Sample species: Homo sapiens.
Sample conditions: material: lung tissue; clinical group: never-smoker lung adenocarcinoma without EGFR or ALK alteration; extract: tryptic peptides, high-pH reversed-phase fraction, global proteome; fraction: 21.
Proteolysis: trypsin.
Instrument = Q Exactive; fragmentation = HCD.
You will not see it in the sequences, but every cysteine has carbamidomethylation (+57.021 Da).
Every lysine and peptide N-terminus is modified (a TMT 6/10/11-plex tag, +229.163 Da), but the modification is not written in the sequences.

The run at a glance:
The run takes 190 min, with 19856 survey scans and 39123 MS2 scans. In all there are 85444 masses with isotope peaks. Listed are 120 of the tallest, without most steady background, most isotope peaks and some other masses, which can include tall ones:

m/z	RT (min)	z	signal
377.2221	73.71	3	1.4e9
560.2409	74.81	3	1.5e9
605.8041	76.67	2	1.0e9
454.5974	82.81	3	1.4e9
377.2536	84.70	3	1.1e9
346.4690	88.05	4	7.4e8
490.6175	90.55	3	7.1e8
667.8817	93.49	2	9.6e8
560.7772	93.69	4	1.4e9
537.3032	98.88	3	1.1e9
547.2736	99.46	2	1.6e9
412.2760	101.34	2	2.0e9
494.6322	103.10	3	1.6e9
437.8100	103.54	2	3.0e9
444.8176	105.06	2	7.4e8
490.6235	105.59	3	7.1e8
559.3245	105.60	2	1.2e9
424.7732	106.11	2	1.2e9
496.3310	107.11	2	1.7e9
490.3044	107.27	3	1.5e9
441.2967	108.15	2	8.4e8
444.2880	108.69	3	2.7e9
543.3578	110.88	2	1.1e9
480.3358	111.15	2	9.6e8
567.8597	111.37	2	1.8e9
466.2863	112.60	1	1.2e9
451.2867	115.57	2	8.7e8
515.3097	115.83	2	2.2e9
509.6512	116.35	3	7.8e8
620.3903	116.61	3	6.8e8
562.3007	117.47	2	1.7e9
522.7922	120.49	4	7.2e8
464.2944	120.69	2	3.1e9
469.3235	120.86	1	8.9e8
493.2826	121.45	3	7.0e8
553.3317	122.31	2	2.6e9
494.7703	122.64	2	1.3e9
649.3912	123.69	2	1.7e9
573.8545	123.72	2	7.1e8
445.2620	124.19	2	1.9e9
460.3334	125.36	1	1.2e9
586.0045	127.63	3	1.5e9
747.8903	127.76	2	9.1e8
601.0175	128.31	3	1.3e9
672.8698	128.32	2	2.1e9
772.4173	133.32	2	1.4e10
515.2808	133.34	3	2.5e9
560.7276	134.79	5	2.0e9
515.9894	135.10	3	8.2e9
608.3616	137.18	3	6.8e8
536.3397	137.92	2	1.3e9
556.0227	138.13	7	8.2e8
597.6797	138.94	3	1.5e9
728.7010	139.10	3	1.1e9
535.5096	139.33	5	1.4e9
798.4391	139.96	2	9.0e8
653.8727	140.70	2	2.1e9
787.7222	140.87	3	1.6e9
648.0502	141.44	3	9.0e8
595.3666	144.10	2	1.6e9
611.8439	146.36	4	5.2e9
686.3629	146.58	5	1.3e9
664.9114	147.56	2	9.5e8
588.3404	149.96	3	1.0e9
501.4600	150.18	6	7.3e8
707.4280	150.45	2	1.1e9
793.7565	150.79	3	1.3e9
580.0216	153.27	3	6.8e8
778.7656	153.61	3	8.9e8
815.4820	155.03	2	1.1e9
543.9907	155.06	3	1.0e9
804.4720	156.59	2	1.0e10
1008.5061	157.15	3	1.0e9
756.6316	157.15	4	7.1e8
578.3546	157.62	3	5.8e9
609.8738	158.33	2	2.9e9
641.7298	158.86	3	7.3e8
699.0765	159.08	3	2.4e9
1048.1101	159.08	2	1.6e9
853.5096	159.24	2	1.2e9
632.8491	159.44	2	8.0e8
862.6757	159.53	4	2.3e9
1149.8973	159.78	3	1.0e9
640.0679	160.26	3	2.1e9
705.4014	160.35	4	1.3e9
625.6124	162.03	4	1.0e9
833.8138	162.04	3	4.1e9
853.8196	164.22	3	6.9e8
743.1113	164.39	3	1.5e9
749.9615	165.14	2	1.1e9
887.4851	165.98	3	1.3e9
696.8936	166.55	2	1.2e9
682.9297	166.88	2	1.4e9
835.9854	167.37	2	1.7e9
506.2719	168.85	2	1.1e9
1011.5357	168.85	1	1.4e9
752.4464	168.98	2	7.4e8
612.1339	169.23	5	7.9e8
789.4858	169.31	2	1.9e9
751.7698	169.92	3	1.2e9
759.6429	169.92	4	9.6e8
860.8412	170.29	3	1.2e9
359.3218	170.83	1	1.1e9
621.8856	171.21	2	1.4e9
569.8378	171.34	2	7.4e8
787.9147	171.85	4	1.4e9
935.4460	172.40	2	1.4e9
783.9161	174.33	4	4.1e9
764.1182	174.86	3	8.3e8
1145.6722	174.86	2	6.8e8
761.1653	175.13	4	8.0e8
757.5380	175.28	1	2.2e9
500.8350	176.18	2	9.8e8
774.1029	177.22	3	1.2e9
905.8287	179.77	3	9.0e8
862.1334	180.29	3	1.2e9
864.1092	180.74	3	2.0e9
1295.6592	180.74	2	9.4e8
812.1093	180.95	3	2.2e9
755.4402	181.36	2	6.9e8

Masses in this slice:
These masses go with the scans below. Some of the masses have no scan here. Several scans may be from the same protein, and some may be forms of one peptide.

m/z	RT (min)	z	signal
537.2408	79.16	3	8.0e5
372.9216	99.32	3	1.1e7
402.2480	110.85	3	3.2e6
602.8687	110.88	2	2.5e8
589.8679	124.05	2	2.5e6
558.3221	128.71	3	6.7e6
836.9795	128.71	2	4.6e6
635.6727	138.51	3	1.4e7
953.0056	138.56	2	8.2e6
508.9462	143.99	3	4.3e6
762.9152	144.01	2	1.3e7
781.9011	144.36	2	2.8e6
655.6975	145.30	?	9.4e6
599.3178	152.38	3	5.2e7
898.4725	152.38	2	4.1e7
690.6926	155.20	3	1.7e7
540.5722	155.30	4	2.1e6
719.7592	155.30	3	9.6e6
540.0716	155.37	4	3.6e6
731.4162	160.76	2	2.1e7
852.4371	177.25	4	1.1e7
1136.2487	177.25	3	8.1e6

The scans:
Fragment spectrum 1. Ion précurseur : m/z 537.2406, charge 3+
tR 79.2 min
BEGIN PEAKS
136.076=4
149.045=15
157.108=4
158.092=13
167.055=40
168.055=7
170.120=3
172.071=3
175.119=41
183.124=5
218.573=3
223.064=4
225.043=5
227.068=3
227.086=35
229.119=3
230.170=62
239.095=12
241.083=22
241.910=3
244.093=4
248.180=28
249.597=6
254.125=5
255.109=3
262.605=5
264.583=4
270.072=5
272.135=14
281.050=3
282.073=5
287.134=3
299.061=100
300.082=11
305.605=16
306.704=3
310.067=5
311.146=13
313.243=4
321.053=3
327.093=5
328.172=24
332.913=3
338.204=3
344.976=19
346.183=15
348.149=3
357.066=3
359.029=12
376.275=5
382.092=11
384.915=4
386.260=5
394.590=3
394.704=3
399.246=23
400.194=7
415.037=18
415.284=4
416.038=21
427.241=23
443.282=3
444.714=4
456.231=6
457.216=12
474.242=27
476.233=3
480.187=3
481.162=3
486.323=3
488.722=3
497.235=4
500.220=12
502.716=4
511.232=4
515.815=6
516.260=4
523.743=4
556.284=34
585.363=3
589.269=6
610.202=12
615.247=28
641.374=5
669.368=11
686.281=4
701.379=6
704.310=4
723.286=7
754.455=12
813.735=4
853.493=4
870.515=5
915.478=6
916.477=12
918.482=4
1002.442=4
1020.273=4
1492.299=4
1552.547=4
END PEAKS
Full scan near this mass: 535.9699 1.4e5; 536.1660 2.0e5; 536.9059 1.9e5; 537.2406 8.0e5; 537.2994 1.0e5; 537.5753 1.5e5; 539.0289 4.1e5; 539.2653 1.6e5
Best hit: no peptide assigned

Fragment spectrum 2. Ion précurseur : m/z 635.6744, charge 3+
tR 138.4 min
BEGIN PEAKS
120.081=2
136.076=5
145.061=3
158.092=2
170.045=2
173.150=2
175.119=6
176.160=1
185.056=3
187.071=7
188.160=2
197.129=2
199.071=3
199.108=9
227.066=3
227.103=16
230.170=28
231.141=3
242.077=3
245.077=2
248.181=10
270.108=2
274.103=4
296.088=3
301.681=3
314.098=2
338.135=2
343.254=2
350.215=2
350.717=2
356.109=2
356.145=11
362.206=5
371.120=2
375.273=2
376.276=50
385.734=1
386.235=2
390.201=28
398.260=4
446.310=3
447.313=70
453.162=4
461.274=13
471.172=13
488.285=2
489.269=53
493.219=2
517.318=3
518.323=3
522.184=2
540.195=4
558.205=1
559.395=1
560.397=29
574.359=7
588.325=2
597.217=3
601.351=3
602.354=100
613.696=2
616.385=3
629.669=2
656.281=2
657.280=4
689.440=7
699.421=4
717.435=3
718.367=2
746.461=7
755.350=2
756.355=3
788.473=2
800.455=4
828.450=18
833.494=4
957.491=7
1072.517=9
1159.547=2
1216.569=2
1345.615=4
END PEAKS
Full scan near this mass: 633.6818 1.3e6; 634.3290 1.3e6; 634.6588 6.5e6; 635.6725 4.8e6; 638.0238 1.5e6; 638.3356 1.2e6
Best hit: CVLPEEDSGELAK (prob. 0.99)
Source protein: Serine-threonine kinase receptor-associated protein (STRAP, Q9Y3F4)
Ion assignments: {"b(3)": 602.354, "y(2)": 447.313, "b(2)": 489.269, "y(1)": 376.276, "y(3)": 560.397, "b(1)": 390.201, "intact tag": 230.170, "b(5)": 828.450, "int. PE": 227.103, "int. PEED": 471.172, "a(2)": 461.274, "int. PEE": 356.145, "int. PE-CO": 199.108, "b(7)": 1072.517, "y(5)": 746.461, "int. GE": 187.071, "a(3)": 574.359, "y(4)": 689.440, "b(6)": 957.491, "a(1)": 362.206, "a(5)": 800.455, "int. SGE": 274.103, "y(6)": 833.494, "b(10)": 1345.615, "int. ED-H2O": 227.066, "int. SG": 145.061, "int. PEE-H2O": 338.135, "b(9)": 1216.569, "p-H2O^3": 629.669, "int. ED": 245.077, "b(8)": 1159.547, "int. PEEDS": 558.205}

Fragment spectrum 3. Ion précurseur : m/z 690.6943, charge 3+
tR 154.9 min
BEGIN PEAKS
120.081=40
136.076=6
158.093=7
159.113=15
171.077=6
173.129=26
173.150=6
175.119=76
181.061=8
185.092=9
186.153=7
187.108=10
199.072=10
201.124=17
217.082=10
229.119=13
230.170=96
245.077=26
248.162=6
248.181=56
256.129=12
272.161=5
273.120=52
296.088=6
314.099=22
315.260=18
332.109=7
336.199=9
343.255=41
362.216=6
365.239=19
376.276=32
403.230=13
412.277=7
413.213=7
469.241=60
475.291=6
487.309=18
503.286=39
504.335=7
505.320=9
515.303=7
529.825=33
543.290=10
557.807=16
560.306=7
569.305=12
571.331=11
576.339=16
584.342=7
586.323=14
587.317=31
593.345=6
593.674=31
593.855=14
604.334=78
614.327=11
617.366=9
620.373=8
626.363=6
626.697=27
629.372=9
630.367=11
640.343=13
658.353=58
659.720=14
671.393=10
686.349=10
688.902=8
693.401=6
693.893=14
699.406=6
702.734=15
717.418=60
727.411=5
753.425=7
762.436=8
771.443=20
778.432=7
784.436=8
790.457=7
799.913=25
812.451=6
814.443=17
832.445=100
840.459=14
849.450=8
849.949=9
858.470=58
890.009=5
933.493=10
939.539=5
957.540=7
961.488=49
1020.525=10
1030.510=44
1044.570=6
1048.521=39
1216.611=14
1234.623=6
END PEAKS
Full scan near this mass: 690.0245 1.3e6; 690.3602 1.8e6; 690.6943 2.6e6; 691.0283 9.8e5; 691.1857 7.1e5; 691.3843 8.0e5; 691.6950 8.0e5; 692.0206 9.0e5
Best hit: LCTLDESVSLATM[Oxidation]IDR picked at isotope +1 (prob. 0.90)
Source protein: NIF3-like protein 1 (NIF3L1, Q9GZT8)
Ion assignments: {"b(5)": 832.445, "intact tag": 230.170, "b(3)": 604.334, "y(1)": 175.119, "b(4)": 717.418, "y(8)-CH4SO": 858.470, "y(6)-CH4SO": 658.353, "y(2)-NH3": 273.120, "b(6)": 961.488, "b(7)-H2O": 1030.510, "b(1)": 343.255, "b(2)": 503.286, "b(7)": 1048.521, "y(5)-CH4SO": 587.317, "int. DES-H2O": 314.099, "a(1)": 315.260, "a(3)": 576.339, "b(3)-H2O": 586.323, "b(9)-H2O": 1216.611, "y(3)": 403.230, "a(6)": 933.493, "a(7)": 1020.525, "y(9)-CH4SO": 957.540, "int. DES": 332.109, "y(1)-NH3": 158.093, "b(9)": 1234.623, "y(10)-CH4SO": 1044.570, "a(2)": 475.291, "b(4)-H2O": 699.406, "int. SLA": 272.161}

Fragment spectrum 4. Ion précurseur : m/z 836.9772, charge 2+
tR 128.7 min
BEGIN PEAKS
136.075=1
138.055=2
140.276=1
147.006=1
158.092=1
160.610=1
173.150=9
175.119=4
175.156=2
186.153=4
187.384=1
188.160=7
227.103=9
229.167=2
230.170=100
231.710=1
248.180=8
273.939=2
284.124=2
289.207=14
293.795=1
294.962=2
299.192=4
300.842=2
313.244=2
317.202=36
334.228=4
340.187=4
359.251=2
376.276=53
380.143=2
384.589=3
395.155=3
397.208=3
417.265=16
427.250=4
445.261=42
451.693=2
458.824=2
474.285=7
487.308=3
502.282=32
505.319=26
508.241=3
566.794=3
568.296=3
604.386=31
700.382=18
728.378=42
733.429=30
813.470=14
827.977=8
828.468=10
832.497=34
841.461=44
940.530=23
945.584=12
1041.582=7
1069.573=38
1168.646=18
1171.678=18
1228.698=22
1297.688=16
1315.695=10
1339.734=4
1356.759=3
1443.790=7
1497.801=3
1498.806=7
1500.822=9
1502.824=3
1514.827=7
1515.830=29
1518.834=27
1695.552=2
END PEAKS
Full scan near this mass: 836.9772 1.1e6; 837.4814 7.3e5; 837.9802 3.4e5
Best hit: SQGPEIVEVEK (prob. 0.99)
Source protein: Macrophage mannose receptor 1 (MRC1, P22897)
Ion assignments: {"intact tag": 230.170, "y(1)": 376.276, "b(6)": 841.461, "b(5)": 728.378, "b(2)": 445.261, "b(8)": 1069.573, "b(1)": 317.202, "y(5)": 832.497, "b(3)": 502.282, "y(3)": 604.386, "y(4)": 733.429, "y(2)": 505.319, "b(7)": 940.530, "y(9)": 1228.698, "a(5)": 700.382, "y(8)": 1171.678, "b(9)": 1168.646, "b(10)": 1297.688, "a(2)": 417.265, "a(6)": 813.470, "a(1)": 289.207, "y(6)": 945.584, "p-NH3^2": 828.468, "int. PE": 227.103, "p-H2O^2": 827.977, "a(8)": 1041.582, "a(3)": 474.285, "y(10)-NH3": 1339.734, "b(2)-H2O": 427.250, "int. PEI": 340.187, "y(10)": 1356.759, "int. PEIVE": 568.296, "y(2)-H2O": 487.308, "int. GPEI": 397.208, "int. GPE": 284.124, "y(1)-NH3": 359.251}

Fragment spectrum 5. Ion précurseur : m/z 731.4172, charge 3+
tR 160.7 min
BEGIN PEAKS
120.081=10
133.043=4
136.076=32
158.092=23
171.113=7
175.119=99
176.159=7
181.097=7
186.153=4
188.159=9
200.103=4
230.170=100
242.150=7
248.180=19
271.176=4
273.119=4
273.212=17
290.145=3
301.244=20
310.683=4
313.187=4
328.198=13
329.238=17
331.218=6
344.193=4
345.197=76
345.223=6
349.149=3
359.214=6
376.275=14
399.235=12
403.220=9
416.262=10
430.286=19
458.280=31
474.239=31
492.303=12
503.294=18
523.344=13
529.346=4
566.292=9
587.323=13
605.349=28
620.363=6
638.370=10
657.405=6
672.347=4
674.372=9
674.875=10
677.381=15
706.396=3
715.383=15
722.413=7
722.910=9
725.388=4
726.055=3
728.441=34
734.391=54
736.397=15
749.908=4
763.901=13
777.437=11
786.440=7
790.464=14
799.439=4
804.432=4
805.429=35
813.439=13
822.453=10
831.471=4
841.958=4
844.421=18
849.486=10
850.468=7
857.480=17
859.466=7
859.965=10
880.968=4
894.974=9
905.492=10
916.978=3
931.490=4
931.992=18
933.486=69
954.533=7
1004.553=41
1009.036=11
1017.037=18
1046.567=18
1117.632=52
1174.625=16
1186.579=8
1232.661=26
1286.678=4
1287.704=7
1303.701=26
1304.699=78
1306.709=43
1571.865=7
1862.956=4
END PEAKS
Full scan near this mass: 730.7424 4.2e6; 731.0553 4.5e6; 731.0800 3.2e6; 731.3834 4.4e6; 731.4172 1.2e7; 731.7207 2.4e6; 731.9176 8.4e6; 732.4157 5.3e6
Best hit: VYQGLYCVAIRDFK picked at isotope +2 (prob. 0.75); alternatively none of these (prob. 0.25)
Source protein: 26S proteasome non-ATPase regulatory subunit 6 (PSMD6, Q15008), if the peptide is right
Ion assignments: {"intact tag": 230.170, "Imm-Y": 136.076, "a(1)": 301.244, "y(13)^2 iso1": 931.992, "b(1)": 329.238, "b(4)": 677.381, "b(5)": 790.464, "y(1)": 376.275, "y(2)": 523.344, "b(2)": 492.303, "y(4)-NH3": 777.437, "Imm-F": 120.081, "y(3)": 638.370, "b(3)": 620.363, "Imm-C(cam)": 133.043, "y(3)-H2O^2": 310.683, "y(13)^2": 931.490}

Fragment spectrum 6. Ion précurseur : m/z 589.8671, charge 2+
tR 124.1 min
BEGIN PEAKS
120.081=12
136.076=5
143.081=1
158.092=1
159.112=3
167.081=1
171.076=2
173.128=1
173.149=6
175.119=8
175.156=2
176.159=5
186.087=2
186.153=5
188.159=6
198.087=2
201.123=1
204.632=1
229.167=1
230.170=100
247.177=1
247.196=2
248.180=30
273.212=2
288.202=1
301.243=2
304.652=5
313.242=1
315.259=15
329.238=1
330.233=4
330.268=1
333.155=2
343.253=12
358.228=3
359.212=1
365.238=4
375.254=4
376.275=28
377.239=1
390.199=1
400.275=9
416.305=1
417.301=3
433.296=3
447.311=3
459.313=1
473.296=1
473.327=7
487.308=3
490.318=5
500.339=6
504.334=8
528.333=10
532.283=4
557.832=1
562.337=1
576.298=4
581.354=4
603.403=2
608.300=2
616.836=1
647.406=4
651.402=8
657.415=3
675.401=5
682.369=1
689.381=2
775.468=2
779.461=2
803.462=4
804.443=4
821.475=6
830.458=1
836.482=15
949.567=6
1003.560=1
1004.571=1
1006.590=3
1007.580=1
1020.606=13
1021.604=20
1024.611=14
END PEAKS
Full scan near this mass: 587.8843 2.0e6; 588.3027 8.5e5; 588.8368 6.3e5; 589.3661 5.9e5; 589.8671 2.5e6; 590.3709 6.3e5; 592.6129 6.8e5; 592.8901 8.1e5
Best hit: unassigned

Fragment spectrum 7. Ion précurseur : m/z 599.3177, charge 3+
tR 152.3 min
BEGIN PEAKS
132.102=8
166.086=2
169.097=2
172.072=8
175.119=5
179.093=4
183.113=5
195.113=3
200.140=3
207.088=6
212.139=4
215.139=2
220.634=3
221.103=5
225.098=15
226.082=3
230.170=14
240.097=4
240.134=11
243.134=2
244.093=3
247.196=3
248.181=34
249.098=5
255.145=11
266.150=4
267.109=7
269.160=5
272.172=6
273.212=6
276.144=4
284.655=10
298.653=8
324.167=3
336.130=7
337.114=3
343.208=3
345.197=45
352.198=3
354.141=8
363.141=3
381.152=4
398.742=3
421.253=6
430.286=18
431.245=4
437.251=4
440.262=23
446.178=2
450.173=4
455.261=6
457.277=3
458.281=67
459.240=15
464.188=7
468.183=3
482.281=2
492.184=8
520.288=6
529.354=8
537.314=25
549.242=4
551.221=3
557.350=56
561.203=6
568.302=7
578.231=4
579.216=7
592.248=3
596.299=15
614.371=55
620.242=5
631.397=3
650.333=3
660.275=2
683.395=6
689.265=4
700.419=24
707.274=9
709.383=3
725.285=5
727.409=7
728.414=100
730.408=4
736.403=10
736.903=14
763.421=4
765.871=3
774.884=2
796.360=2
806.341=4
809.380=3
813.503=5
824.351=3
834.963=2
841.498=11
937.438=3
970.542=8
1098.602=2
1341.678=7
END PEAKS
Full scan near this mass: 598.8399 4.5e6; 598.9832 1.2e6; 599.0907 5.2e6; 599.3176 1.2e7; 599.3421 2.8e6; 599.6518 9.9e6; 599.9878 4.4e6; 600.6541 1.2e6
Best hit: DLVGNIEQNEHSVI (prob. 0.99)
Source protein: Macrophage mannose receptor 1 (MRC1, P22897)
Ion assignments: {"b(5)": 728.414, "b(2)": 458.281, "b(3)": 557.350, "b(4)": 614.371, "b(1)": 345.197, "a(5)": 700.419, "a(2)": 430.286, "int. HS": 225.098, "intact tag": 230.170, "b(6)": 841.498, "a(3)": 529.354, "int. EHS": 354.141, "b(7)": 970.542, "y(1)": 132.102, "int. GN": 172.072, "int. EHS-H2O": 336.130, "b(10)": 1341.678, "int. EH": 267.109, "y(4)": 455.261, "int. HS-H2O": 207.088, "int. EH-H2O": 249.098, "a(6)": 813.503, "y(4)-H2O": 437.251, "int. NEH": 381.152, "int. NE-H2O": 226.082, "int. NE": 244.093, "int. NEH-H2O": 363.141, "int. NEHS": 468.183, "int. HSV": 324.167, "y(8)-H2O": 937.438, "y(7)-NH3": 809.380, "b(8)": 1098.602, "int. IE-CO": 215.139, "b(12)-NH3^2": 774.884, "int. IE": 243.134}

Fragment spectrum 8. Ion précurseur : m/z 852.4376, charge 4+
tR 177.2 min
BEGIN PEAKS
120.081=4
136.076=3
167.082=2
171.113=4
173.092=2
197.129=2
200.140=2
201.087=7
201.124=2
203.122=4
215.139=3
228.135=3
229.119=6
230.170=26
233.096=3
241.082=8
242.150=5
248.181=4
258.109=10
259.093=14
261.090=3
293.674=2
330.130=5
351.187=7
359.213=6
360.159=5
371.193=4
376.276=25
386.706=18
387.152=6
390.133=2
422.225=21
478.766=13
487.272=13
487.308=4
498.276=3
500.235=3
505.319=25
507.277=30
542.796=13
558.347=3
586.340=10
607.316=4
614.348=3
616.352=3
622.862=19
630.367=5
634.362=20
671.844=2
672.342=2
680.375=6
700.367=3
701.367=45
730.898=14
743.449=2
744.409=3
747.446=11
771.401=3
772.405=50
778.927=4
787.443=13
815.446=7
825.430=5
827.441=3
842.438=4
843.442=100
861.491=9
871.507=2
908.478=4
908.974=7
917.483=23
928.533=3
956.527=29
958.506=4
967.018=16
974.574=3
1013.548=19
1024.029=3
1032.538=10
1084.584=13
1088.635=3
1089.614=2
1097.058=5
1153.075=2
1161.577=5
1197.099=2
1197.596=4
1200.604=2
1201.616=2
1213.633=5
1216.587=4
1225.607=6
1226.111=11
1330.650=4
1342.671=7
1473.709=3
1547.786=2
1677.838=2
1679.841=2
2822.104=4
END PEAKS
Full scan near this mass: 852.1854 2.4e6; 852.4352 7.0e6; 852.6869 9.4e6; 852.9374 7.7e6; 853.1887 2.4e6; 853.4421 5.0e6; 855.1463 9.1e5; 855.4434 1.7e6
Best hit: EQVDAALGAEEMVEMLTDRNLNLEEK picked at isotope +1 (prob. 0.99)
Source protein: Dynactin subunit 1 (DCTN1, Q14203)
Ion assignments: {"b(6)": 843.442, "b(5)": 772.405, "b(4)": 701.367, "b(7)": 956.527, "intact tag": 230.170, "y(2)": 505.319, "y(1)": 376.276, "y(13)^2": 917.483, "y(3)": 634.362, "y(8)^2": 622.862, "b(8)": 1013.548, "y(14)^2": 967.018, "y(10)^2": 730.898, "int. EE": 259.093, "b(9)": 1084.584, "b(2)": 487.272, "y(11)^2": 787.443, "y(19)^2 iso1": 1226.111, "y(4)": 747.446, "b(3)": 586.340, "y(15)^2": 1032.538, "int. DAA": 258.109, "y(5)": 861.491, "int. EE-H2O": 241.082, "int. AE": 201.087, "y(13)-NH3^2": 908.974, "b(11)": 1342.671, "a(6)": 815.446, "b(1)": 359.213, "int. VE": 229.119, "y(19)^2": 1225.607, "y(9)^2": 680.375, "int. GAEE": 387.152, "y(16)^2": 1097.058, "b(10)": 1213.633, "int. ALG": 242.150, "int. AEE": 330.130, "y(17)^2": 1161.577, "b(6)-H2O": 825.430, "int. EMV": 360.159, "y(18)^2 iso1": 1197.596, "int. LG": 171.113, "y(14)-NH3^2": 958.506, "b(20)^2": 1216.587, "y(13)-H2O^2": 908.478, "int. DAAL": 371.193, "y(2)-H2O": 487.308, "y(11)-NH3^2": 778.927, "y(3)-H2O": 616.352, "a(3)": 558.347, "int. EM": 261.090, "y(8)-NH3^2": 614.348, "int. EM-CO": 233.096, "a(5)": 744.409, "int. QV": 228.135, "y(15)-NH3^2": 1024.029, "int. LT": 215.139, "b(12)": 1473.709, "int. RNLN": 498.276, "y(6)": 974.574, "a(7)": 928.533, "y(18)^2": 1197.099, "int. EEM": 390.133, "int. QV-CO": 200.140, "y(17)-NH3^2": 1153.075, "int. VE-CO": 201.124, "int. AE-CO": 173.092, "int. LT-H2O": 197.129}

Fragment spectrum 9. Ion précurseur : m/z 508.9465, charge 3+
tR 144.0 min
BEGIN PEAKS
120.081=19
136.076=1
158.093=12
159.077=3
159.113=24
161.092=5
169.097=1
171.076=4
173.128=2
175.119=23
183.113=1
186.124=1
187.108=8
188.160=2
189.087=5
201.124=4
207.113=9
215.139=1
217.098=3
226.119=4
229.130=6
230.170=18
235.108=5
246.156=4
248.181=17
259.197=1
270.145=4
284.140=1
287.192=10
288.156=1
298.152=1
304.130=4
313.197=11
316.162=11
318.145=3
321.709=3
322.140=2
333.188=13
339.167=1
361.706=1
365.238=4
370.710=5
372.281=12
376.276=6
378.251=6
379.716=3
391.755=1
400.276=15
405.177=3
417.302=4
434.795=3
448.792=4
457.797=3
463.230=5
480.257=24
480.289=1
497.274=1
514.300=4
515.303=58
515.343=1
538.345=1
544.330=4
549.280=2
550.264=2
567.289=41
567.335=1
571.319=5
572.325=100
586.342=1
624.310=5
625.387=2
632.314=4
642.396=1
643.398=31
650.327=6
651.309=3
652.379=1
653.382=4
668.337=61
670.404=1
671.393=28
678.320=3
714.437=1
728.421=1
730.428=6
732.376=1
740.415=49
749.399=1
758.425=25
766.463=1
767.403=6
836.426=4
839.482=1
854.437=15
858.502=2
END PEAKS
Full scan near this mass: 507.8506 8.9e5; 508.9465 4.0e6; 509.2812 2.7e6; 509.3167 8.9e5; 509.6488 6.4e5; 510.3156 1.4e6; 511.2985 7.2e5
Best hit: GIDGVSVTSFSAR (prob. 0.99)
Source protein: NIF3-like protein 1 (NIF3L1, Q9GZT8)
Ion assignments: {"b(4)": 572.325, "y(6)": 668.337, "b(3)": 515.303, "b(6)-H2O": 740.415, "y(5)": 567.289, "a(5)": 643.398, "b(5)": 671.393, "b(6)": 758.425, "y(4)": 480.257, "int. VS-CO": 159.113, "y(1)": 175.119, "Imm-F": 120.081, "intact tag": 230.170, "y(8)": 854.437, "b(2)": 400.276, "y(3)": 333.188, "y(1)-NH3": 158.093, "a(2)": 372.281, "y(3)-NH3": 316.162, "b(1)": 287.192, "int. SF-CO": 207.113, "int. VS": 187.108, "y(7)": 767.403, "a(6)": 730.428, "y(6)-H2O": 650.327, "y(2)-NH3": 229.130, "int. SF": 235.108, "y(4)-NH3": 463.230, "int. TS": 189.087, "int. TS-CO": 161.092, "y(2)": 246.156, "b(5)-H2O": 653.382, "int. SVT-H2O": 270.145, "int. TS-H2O": 171.076, "a(4)": 544.330, "y(8)-H2O": 836.426, "int. SFS-H2O": 304.130, "int. VT": 201.124, "int. SA": 159.077, "y(6)-NH3": 651.309, "int. SF-H2O": 217.098, "y(5)-NH3": 550.264, "int. VT-CO": 173.128, "int. SFS": 322.140, "y(5)-H2O": 549.280, "int. SVT": 288.156, "b(7)-H2O": 839.482, "a(1)": 259.197, "y(7)-H2O": 749.399, "int. VS-H2O": 169.097, "int. VT-H2O": 183.113}

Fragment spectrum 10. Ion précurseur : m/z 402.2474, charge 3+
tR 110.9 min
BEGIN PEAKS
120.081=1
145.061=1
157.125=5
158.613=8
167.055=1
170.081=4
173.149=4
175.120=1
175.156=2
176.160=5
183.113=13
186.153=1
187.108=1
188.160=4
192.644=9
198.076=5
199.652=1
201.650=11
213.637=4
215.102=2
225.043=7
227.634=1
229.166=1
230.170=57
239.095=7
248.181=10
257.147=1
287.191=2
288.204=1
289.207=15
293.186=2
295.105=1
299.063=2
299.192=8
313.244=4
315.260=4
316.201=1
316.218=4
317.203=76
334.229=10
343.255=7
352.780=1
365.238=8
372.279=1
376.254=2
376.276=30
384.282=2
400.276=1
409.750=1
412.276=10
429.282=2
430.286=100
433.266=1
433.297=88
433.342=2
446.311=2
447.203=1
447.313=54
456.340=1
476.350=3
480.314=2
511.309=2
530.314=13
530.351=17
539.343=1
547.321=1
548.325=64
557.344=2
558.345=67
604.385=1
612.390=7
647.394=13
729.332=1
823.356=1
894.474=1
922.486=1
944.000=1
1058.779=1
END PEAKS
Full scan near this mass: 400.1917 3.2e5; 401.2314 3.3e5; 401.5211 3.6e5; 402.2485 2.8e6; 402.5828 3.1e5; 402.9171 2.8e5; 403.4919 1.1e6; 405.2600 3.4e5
Best hit: SIQVDGK (prob. 0.98)
Source protein: Ras-related protein Rab-11B (RAB11B, Q15907) (or a close relative)
Ion assignments: {"b(2)": 430.286, "y(2)": 433.297, "b(1)": 317.203, "b(3)": 558.345, "y(3)": 548.325, "intact tag": 230.170, "y(1)": 376.276, "a(3)": 530.351, "a(1)": 289.207, "y(4)": 647.394, "y(3)-H2O": 530.314, "b(2)-H2O": 412.276, "int. VD": 215.102, "int. VD-CO": 187.108}

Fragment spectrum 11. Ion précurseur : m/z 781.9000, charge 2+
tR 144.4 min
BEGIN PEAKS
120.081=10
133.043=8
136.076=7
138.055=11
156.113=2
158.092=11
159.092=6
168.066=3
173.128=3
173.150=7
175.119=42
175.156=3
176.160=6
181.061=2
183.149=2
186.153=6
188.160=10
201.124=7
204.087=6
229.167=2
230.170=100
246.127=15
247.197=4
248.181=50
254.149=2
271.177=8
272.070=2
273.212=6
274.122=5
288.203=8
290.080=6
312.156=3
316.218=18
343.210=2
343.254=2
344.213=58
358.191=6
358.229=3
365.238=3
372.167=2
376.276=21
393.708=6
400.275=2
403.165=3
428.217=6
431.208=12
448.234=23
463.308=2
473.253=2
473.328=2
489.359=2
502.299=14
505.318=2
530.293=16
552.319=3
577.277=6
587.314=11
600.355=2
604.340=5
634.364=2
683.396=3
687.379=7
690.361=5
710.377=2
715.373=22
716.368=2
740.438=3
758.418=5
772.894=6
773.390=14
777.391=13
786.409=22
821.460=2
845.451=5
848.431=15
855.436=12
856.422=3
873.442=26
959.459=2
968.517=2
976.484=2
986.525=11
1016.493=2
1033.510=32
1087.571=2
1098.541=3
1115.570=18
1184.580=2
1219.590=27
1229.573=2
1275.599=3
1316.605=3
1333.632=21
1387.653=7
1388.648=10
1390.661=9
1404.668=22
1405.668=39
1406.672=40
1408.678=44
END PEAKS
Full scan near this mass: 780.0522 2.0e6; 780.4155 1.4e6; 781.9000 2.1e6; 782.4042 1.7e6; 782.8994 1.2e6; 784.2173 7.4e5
Best hit: NWGQASLECLR (prob. 0.99)
Source protein: Macrophage mannose receptor 1 (MRC1, P22897)
Ion assignments: {"intact tag": 230.170, "b(1)": 344.213, "y(1)": 175.119, "y(9)": 1033.510, "y(10)": 1219.590, "b(6)": 873.442, "y(3)": 448.234, "b(4)": 715.373, "b(5)": 786.409, "b(8)": 1115.570, "a(1)": 316.218, "b(2)": 530.293, "y(7)": 848.431, "int. CL-CO": 246.127, "a(2)": 502.299, "p-NH3^2": 773.390, "y(6)": 777.391, "y(3)-NH3": 431.208, "b(6)-H2O": 855.436, "b(3)": 587.314, "b(7)": 986.525, "y(1)-NH3": 158.092, "y(2)-NH3": 271.177, "Imm-C(cam)": 133.043, "y(2)": 288.203, "a(4)": 687.379, "int. SL": 201.124, "Imm-W": 159.092, "y(4)": 577.277, "p-H2O^2": 772.894, "int. EC": 290.080, "y(5)": 690.361, "a(5)": 758.418, "int. CL": 274.122, "a(6)": 845.451, "b(9)": 1275.599, "int. LEC": 403.165, "int. SL-CO": 173.128, "b(8)-NH3": 1098.541, "b(6)-NH3": 856.422, "a(8)": 1087.571, "b(7)-H2O": 968.517, "int. WGQ": 372.167, "y(8)-NH3": 959.459, "y(8)": 976.484, "int. EC-H2O": 272.070}

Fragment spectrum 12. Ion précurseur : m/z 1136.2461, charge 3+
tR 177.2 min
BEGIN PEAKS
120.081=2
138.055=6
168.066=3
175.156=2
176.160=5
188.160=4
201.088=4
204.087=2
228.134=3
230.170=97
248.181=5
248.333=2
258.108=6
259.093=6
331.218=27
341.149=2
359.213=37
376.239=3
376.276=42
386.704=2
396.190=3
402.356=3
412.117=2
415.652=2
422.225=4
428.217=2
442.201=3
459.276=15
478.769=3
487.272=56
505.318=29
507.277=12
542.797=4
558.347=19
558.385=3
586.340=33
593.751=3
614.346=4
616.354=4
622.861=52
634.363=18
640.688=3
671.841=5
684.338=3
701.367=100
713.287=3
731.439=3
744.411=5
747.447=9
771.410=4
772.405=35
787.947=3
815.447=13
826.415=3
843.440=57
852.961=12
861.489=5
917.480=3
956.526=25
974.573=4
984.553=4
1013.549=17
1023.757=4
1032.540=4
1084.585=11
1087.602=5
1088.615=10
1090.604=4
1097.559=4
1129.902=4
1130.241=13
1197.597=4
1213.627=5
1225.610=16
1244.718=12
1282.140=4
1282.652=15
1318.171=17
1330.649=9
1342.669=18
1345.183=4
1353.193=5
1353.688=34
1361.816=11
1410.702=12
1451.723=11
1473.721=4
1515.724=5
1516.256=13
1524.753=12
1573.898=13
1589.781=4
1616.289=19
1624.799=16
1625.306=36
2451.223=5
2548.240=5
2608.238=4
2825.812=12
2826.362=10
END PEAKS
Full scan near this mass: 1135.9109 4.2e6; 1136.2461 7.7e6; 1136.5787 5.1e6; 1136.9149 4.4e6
Best hit: EQVDAALGAEEMVEMLTDRNLNLEEK picked at isotope +1 (prob. 0.99)
Source protein: Dynactin subunit 1 (DCTN1, Q14203)
Ion assignments: {"b(4)": 701.367, "intact tag": 230.170, "b(6)": 843.440, "b(2)": 487.272, "y(8)^2": 622.861, "y(1)": 376.276, "b(1)": 359.213, "b(5)": 772.405, "y(22)^2 iso1": 1353.688, "b(3)": 586.340, "y(2)": 505.318, "a(1)": 331.218, "b(7)": 956.526, "a(3)": 558.347, "y(3)": 634.363, "b(11)": 1342.669, "b(8)": 1013.549, "y(19)^2": 1225.610, "a(2)": 459.276, "a(6)": 815.447, "p-NH3^3": 1130.241, "y(23)^2": 1410.702, "y(8)": 1244.718, "y(12)^2": 852.961, "b(9)": 1084.585, "y(24)-NH3^2": 1451.723, "y(7)": 1088.615, "y(4)": 747.447, "int. DAA": 258.108, "int. EE": 259.093, "b(10)": 1213.627, "y(22)^2": 1353.193, "b(25)^2": 1515.724, "a(5)": 744.411, "y(5)": 861.489, "p-H2O^3": 1129.902, "y(8)-NH3^2": 614.346, "b(12)": 1473.721, "y(6)": 974.573, "y(3)-H2O": 616.354, "y(15)^2": 1032.540, "int. AE": 201.088, "y(13)^2": 917.480, "b(4)-NH3": 684.338, "b(6)-NH3": 826.415, "int. QV": 228.134}

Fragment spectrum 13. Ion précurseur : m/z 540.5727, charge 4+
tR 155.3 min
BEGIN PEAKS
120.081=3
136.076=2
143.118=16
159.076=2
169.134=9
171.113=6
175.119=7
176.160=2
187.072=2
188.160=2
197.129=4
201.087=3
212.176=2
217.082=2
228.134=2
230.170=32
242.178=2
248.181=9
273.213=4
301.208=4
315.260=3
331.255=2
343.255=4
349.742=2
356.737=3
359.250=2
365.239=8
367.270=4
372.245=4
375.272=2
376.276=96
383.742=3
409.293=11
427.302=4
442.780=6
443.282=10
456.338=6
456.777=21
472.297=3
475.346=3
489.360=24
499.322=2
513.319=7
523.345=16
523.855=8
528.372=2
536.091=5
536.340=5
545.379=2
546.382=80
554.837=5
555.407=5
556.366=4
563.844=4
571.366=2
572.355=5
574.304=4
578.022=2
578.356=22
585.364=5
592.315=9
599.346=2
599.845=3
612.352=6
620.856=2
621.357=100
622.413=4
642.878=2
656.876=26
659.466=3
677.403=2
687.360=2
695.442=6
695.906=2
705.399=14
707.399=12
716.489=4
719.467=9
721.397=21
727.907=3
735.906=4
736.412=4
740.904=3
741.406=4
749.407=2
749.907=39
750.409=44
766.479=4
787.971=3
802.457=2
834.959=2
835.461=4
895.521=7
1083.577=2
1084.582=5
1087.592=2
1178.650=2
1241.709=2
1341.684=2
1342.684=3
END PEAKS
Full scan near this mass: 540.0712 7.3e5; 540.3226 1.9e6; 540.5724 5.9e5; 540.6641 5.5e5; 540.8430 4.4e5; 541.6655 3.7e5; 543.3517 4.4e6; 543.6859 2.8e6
Best hit: AAALRAEITDAEGLGLK picked at isotope +2 (prob. 0.99)
Source protein: Dynactin subunit 1 (DCTN1, Q14203)
Ion assignments: {"b(10)^2": 621.357, "y(1)": 376.276, "y(3)": 546.382, "b(13)^2 iso1": 750.409, "b(13)^2": 749.907, "intact tag": 230.170, "b(11)^2": 656.876, "y(2)": 489.360, "b(12)^2": 721.397, "b(7)^2": 456.777, "int. GL-CO": 143.118, "b(3)": 443.282, "b(7)-NH3": 895.521, "b(8)^2": 513.319, "b(5)-NH3": 695.442, "int. GL": 171.113, "b(10)-H2O^2": 612.352, "b(9)-H2O^2": 554.837, "b(9)^2": 563.844, "y(5)": 716.489, "b(15)^2 iso1": 835.461, "b(1)": 301.208, "b(13)-H2O^2 iso1": 741.406, "b(6)-NH3": 766.479, "b(4)": 556.366, "b(2)": 372.245, "a(1)": 273.213, "b(5)^2": 356.737, "int. AE": 201.087, "b(13)-H2O^2": 740.904, "b(6)-NH3^2": 383.742, "y(4)": 659.466, "int. TD": 217.082, "b(10)": 1241.709, "int. DA": 187.072, "b(15)^2": 834.959, "y(1)-NH3": 359.250, "int. DA-CO": 159.076, "y(3)-H2O": 528.372, "int. GLG": 228.134}

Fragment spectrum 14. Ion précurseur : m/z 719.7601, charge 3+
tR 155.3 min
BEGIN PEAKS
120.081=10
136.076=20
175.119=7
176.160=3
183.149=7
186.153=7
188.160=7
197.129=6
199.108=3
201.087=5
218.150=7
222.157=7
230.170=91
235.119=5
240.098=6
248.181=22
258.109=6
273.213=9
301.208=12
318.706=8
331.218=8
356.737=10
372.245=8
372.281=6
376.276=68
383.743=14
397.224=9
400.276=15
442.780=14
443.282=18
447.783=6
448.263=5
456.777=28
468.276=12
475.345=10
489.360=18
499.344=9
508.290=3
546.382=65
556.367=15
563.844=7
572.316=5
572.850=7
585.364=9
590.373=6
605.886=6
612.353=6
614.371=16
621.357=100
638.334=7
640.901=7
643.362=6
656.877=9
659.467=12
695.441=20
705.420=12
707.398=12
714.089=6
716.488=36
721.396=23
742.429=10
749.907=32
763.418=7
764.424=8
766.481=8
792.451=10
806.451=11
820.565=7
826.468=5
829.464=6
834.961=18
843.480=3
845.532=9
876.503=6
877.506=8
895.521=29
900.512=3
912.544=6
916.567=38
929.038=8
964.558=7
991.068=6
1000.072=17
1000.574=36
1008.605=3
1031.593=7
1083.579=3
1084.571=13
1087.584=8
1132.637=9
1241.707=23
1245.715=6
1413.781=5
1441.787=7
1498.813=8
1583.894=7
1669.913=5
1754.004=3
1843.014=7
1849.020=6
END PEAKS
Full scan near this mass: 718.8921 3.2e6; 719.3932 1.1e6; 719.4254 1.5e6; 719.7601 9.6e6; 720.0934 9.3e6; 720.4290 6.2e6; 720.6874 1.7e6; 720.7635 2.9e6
Best hit: AAALRAEITDAEGLGLK (prob. 0.99)
Source protein: Dynactin subunit 1 (DCTN1, Q14203)
Ion assignments: {"b(10)^2": 621.357, "intact tag": 230.170, "y(1)": 376.276, "y(3)": 546.382, "y(7)": 916.567, "y(5)": 716.488, "b(13)^2": 749.907, "b(7)-NH3": 895.521, "b(7)^2": 456.777, "b(12)^2": 721.396, "b(10)": 1241.707, "b(5)-NH3": 695.441, "b(3)": 443.282, "y(2)": 489.360, "b(15)^2": 834.961, "b(4)": 556.367, "b(6)-NH3^2": 383.743, "y(4)": 659.467, "b(1)": 301.208, "b(14)^2": 806.451, "b(5)^2": 356.737, "y(13)-H2O^2": 792.451, "a(1)": 273.213, "b(11)^2": 656.877, "y(9)": 1132.637, "y(6)": 845.532, "y(16)^2": 929.038, "b(13)": 1498.813, "b(6)-NH3": 766.481, "b(2)": 372.245, "y(8)": 1031.593, "b(12)": 1441.787, "y(13)-H2O": 1583.894, "b(9)^2": 563.844, "int. AEG": 258.109, "b(7)": 912.544, "p-NH3^3": 714.089, "y(10)": 1245.715, "int. AEG-H2O": 240.098, "b(10)-H2O^2": 612.353, "b(7)-NH3^2": 448.263, "int. AE": 201.087, "b(8)-NH3": 1008.605}

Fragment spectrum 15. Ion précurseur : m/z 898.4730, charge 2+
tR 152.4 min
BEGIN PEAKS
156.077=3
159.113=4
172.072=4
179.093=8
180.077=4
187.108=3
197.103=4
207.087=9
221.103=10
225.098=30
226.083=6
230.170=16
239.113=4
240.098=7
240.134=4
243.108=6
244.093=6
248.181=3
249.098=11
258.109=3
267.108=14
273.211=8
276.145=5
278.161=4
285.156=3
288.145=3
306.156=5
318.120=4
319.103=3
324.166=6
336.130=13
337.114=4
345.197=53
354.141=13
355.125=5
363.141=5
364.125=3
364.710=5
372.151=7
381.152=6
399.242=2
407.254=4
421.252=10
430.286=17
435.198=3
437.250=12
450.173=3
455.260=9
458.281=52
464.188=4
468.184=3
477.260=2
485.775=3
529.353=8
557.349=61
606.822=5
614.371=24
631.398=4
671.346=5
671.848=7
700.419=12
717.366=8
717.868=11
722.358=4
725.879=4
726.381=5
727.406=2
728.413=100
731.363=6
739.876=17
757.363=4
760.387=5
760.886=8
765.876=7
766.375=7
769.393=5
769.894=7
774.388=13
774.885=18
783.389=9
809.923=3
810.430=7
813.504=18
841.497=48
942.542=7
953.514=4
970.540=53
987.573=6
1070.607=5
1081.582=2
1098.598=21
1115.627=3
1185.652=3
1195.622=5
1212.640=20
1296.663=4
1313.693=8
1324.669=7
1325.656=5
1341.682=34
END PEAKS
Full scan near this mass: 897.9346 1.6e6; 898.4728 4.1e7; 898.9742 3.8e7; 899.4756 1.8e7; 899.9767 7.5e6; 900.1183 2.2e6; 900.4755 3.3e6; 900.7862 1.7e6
The same neutral mass as scan 7, at another charge and at about the same time. Recurring here: scan 7's b(3), b(4), b(5), b(6), b(7), b(8), b(10) and y(4).
Best hit: DLVGNIEQNEHSVI (prob. 0.99)
Source protein: Macrophage mannose receptor 1 (MRC1, P22897)
Ion assignments: {"b(5)": 728.413, "b(3)": 557.349, "b(1)": 345.197, "b(7)": 970.540, "b(2)": 458.281, "b(6)": 841.497, "b(10)": 1341.682, "int. HS": 225.098, "b(4)": 614.371, "b(8)": 1098.598, "b(9)": 1212.640, "a(6)": 813.504, "b(12)-NH3^2": 774.885, "a(2)": 430.286, "b(11)^2": 739.876, "intact tag": 230.170, "int. EH": 267.108, "int. EHS": 354.141, "b(12)-H2O^2": 774.388, "int. EHS-H2O": 336.130, "a(5)": 700.419, "y(4)-H2O": 437.250, "int. EH-H2O": 249.098, "y(13)-NH3^2": 717.868, "y(4)": 455.260, "int. HS-H2O": 207.087, "b(12)^2": 783.389, "a(10)": 1313.693, "a(3)": 529.353, "y(13)-H2O^2": 717.366, "a(7)": 942.542, "int. EQN": 372.151, "b(10)-NH3": 1324.669, "int. EQ-H2O": 240.098, "int. QN": 243.108, "int. NEH": 381.152, "b(11)-NH3^2": 731.363, "int. NE-H2O": 226.083, "int. NE": 244.093, "int. HSV": 324.166, "a(8)": 1070.607, "int. NEH-H2O": 363.141, "int. HSV-H2O": 306.156, "b(9)-NH3": 1195.622, "y(13)^2": 726.381, "int. SV-CO": 159.113, "int. HS-CO": 197.103, "int. EH-CO": 239.113, "int. GN": 172.072, "b(7)-NH3": 953.514, "int. NEHS": 468.184, "int. SV": 187.108, "int. EQ": 258.109, "int. GNI": 285.156}

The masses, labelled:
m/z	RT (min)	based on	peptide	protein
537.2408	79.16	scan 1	unlabelled	-
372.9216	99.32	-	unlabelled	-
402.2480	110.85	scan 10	SIQVDGK	RAB11B (or a close relative)
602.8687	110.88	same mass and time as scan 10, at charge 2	SIQVDGK	RAB11B (or a close relative)
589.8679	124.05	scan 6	unlabelled	-
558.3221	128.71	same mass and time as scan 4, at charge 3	SQGPEIVEVEK	MRC1
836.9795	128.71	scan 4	SQGPEIVEVEK	MRC1
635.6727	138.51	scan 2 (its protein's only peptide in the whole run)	CVLPEEDSGELAK	STRAP (rests on one peptide)
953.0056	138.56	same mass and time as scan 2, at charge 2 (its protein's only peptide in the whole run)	CVLPEEDSGELAK	STRAP (rests on one peptide)
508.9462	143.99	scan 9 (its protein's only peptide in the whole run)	GIDGVSVTSFSAR	NIF3L1 (rests on one peptide)
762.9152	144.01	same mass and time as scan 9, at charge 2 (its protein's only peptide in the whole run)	GIDGVSVTSFSAR	NIF3L1 (rests on one peptide)
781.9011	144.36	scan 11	NWGQASLECLR	MRC1
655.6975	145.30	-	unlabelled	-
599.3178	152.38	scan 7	DLVGNIEQNEHSVI	MRC1
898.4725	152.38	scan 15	DLVGNIEQNEHSVI	MRC1
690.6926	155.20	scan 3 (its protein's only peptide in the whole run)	LCTLDESVSLATM[Oxidation]IDR picked at isotope +1	NIF3L1 (rests on one peptide)
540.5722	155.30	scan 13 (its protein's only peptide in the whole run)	AAALRAEITDAEGLGLK picked at isotope +2	DCTN1 (rests on one peptide)
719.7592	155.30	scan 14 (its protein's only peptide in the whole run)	AAALRAEITDAEGLGLK	DCTN1 (rests on one peptide)
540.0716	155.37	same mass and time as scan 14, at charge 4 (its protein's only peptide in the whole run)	AAALRAEITDAEGLGLK	DCTN1 (rests on one peptide)
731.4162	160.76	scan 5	VYQGLYCVAIRDFK picked at isotope +2 (uncertain)	PSMD6, if the peptide is right
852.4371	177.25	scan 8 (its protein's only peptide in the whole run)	EQVDAALGAEEMVEMLTDRNLNLEEK picked at isotope +1	DCTN1 (rests on one peptide)
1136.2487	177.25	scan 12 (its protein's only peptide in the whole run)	EQVDAALGAEEMVEMLTDRNLNLEEK picked at isotope +1	DCTN1 (rests on one peptide)

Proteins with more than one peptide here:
- Scans 3 and 9: 2 peptides of NIF3-like protein 1 (NIF3L1, Q9GZT8). These scans cover residues 188-200 and 253-268 of its 377 residues.
- Scans 4, 7, 11 and 15: 3 peptides of Macrophage mannose receptor 1 (MRC1, P22897). These scans cover residues 492-502, 1255-1265 and 1443-1456 of its 1456 residues.
- Scans 8, 12, 13 and 14: 2 peptides of Dynactin subunit 1 (DCTN1, Q14203). These scans cover residues 428-453 and 928-944 of its 1278 residues.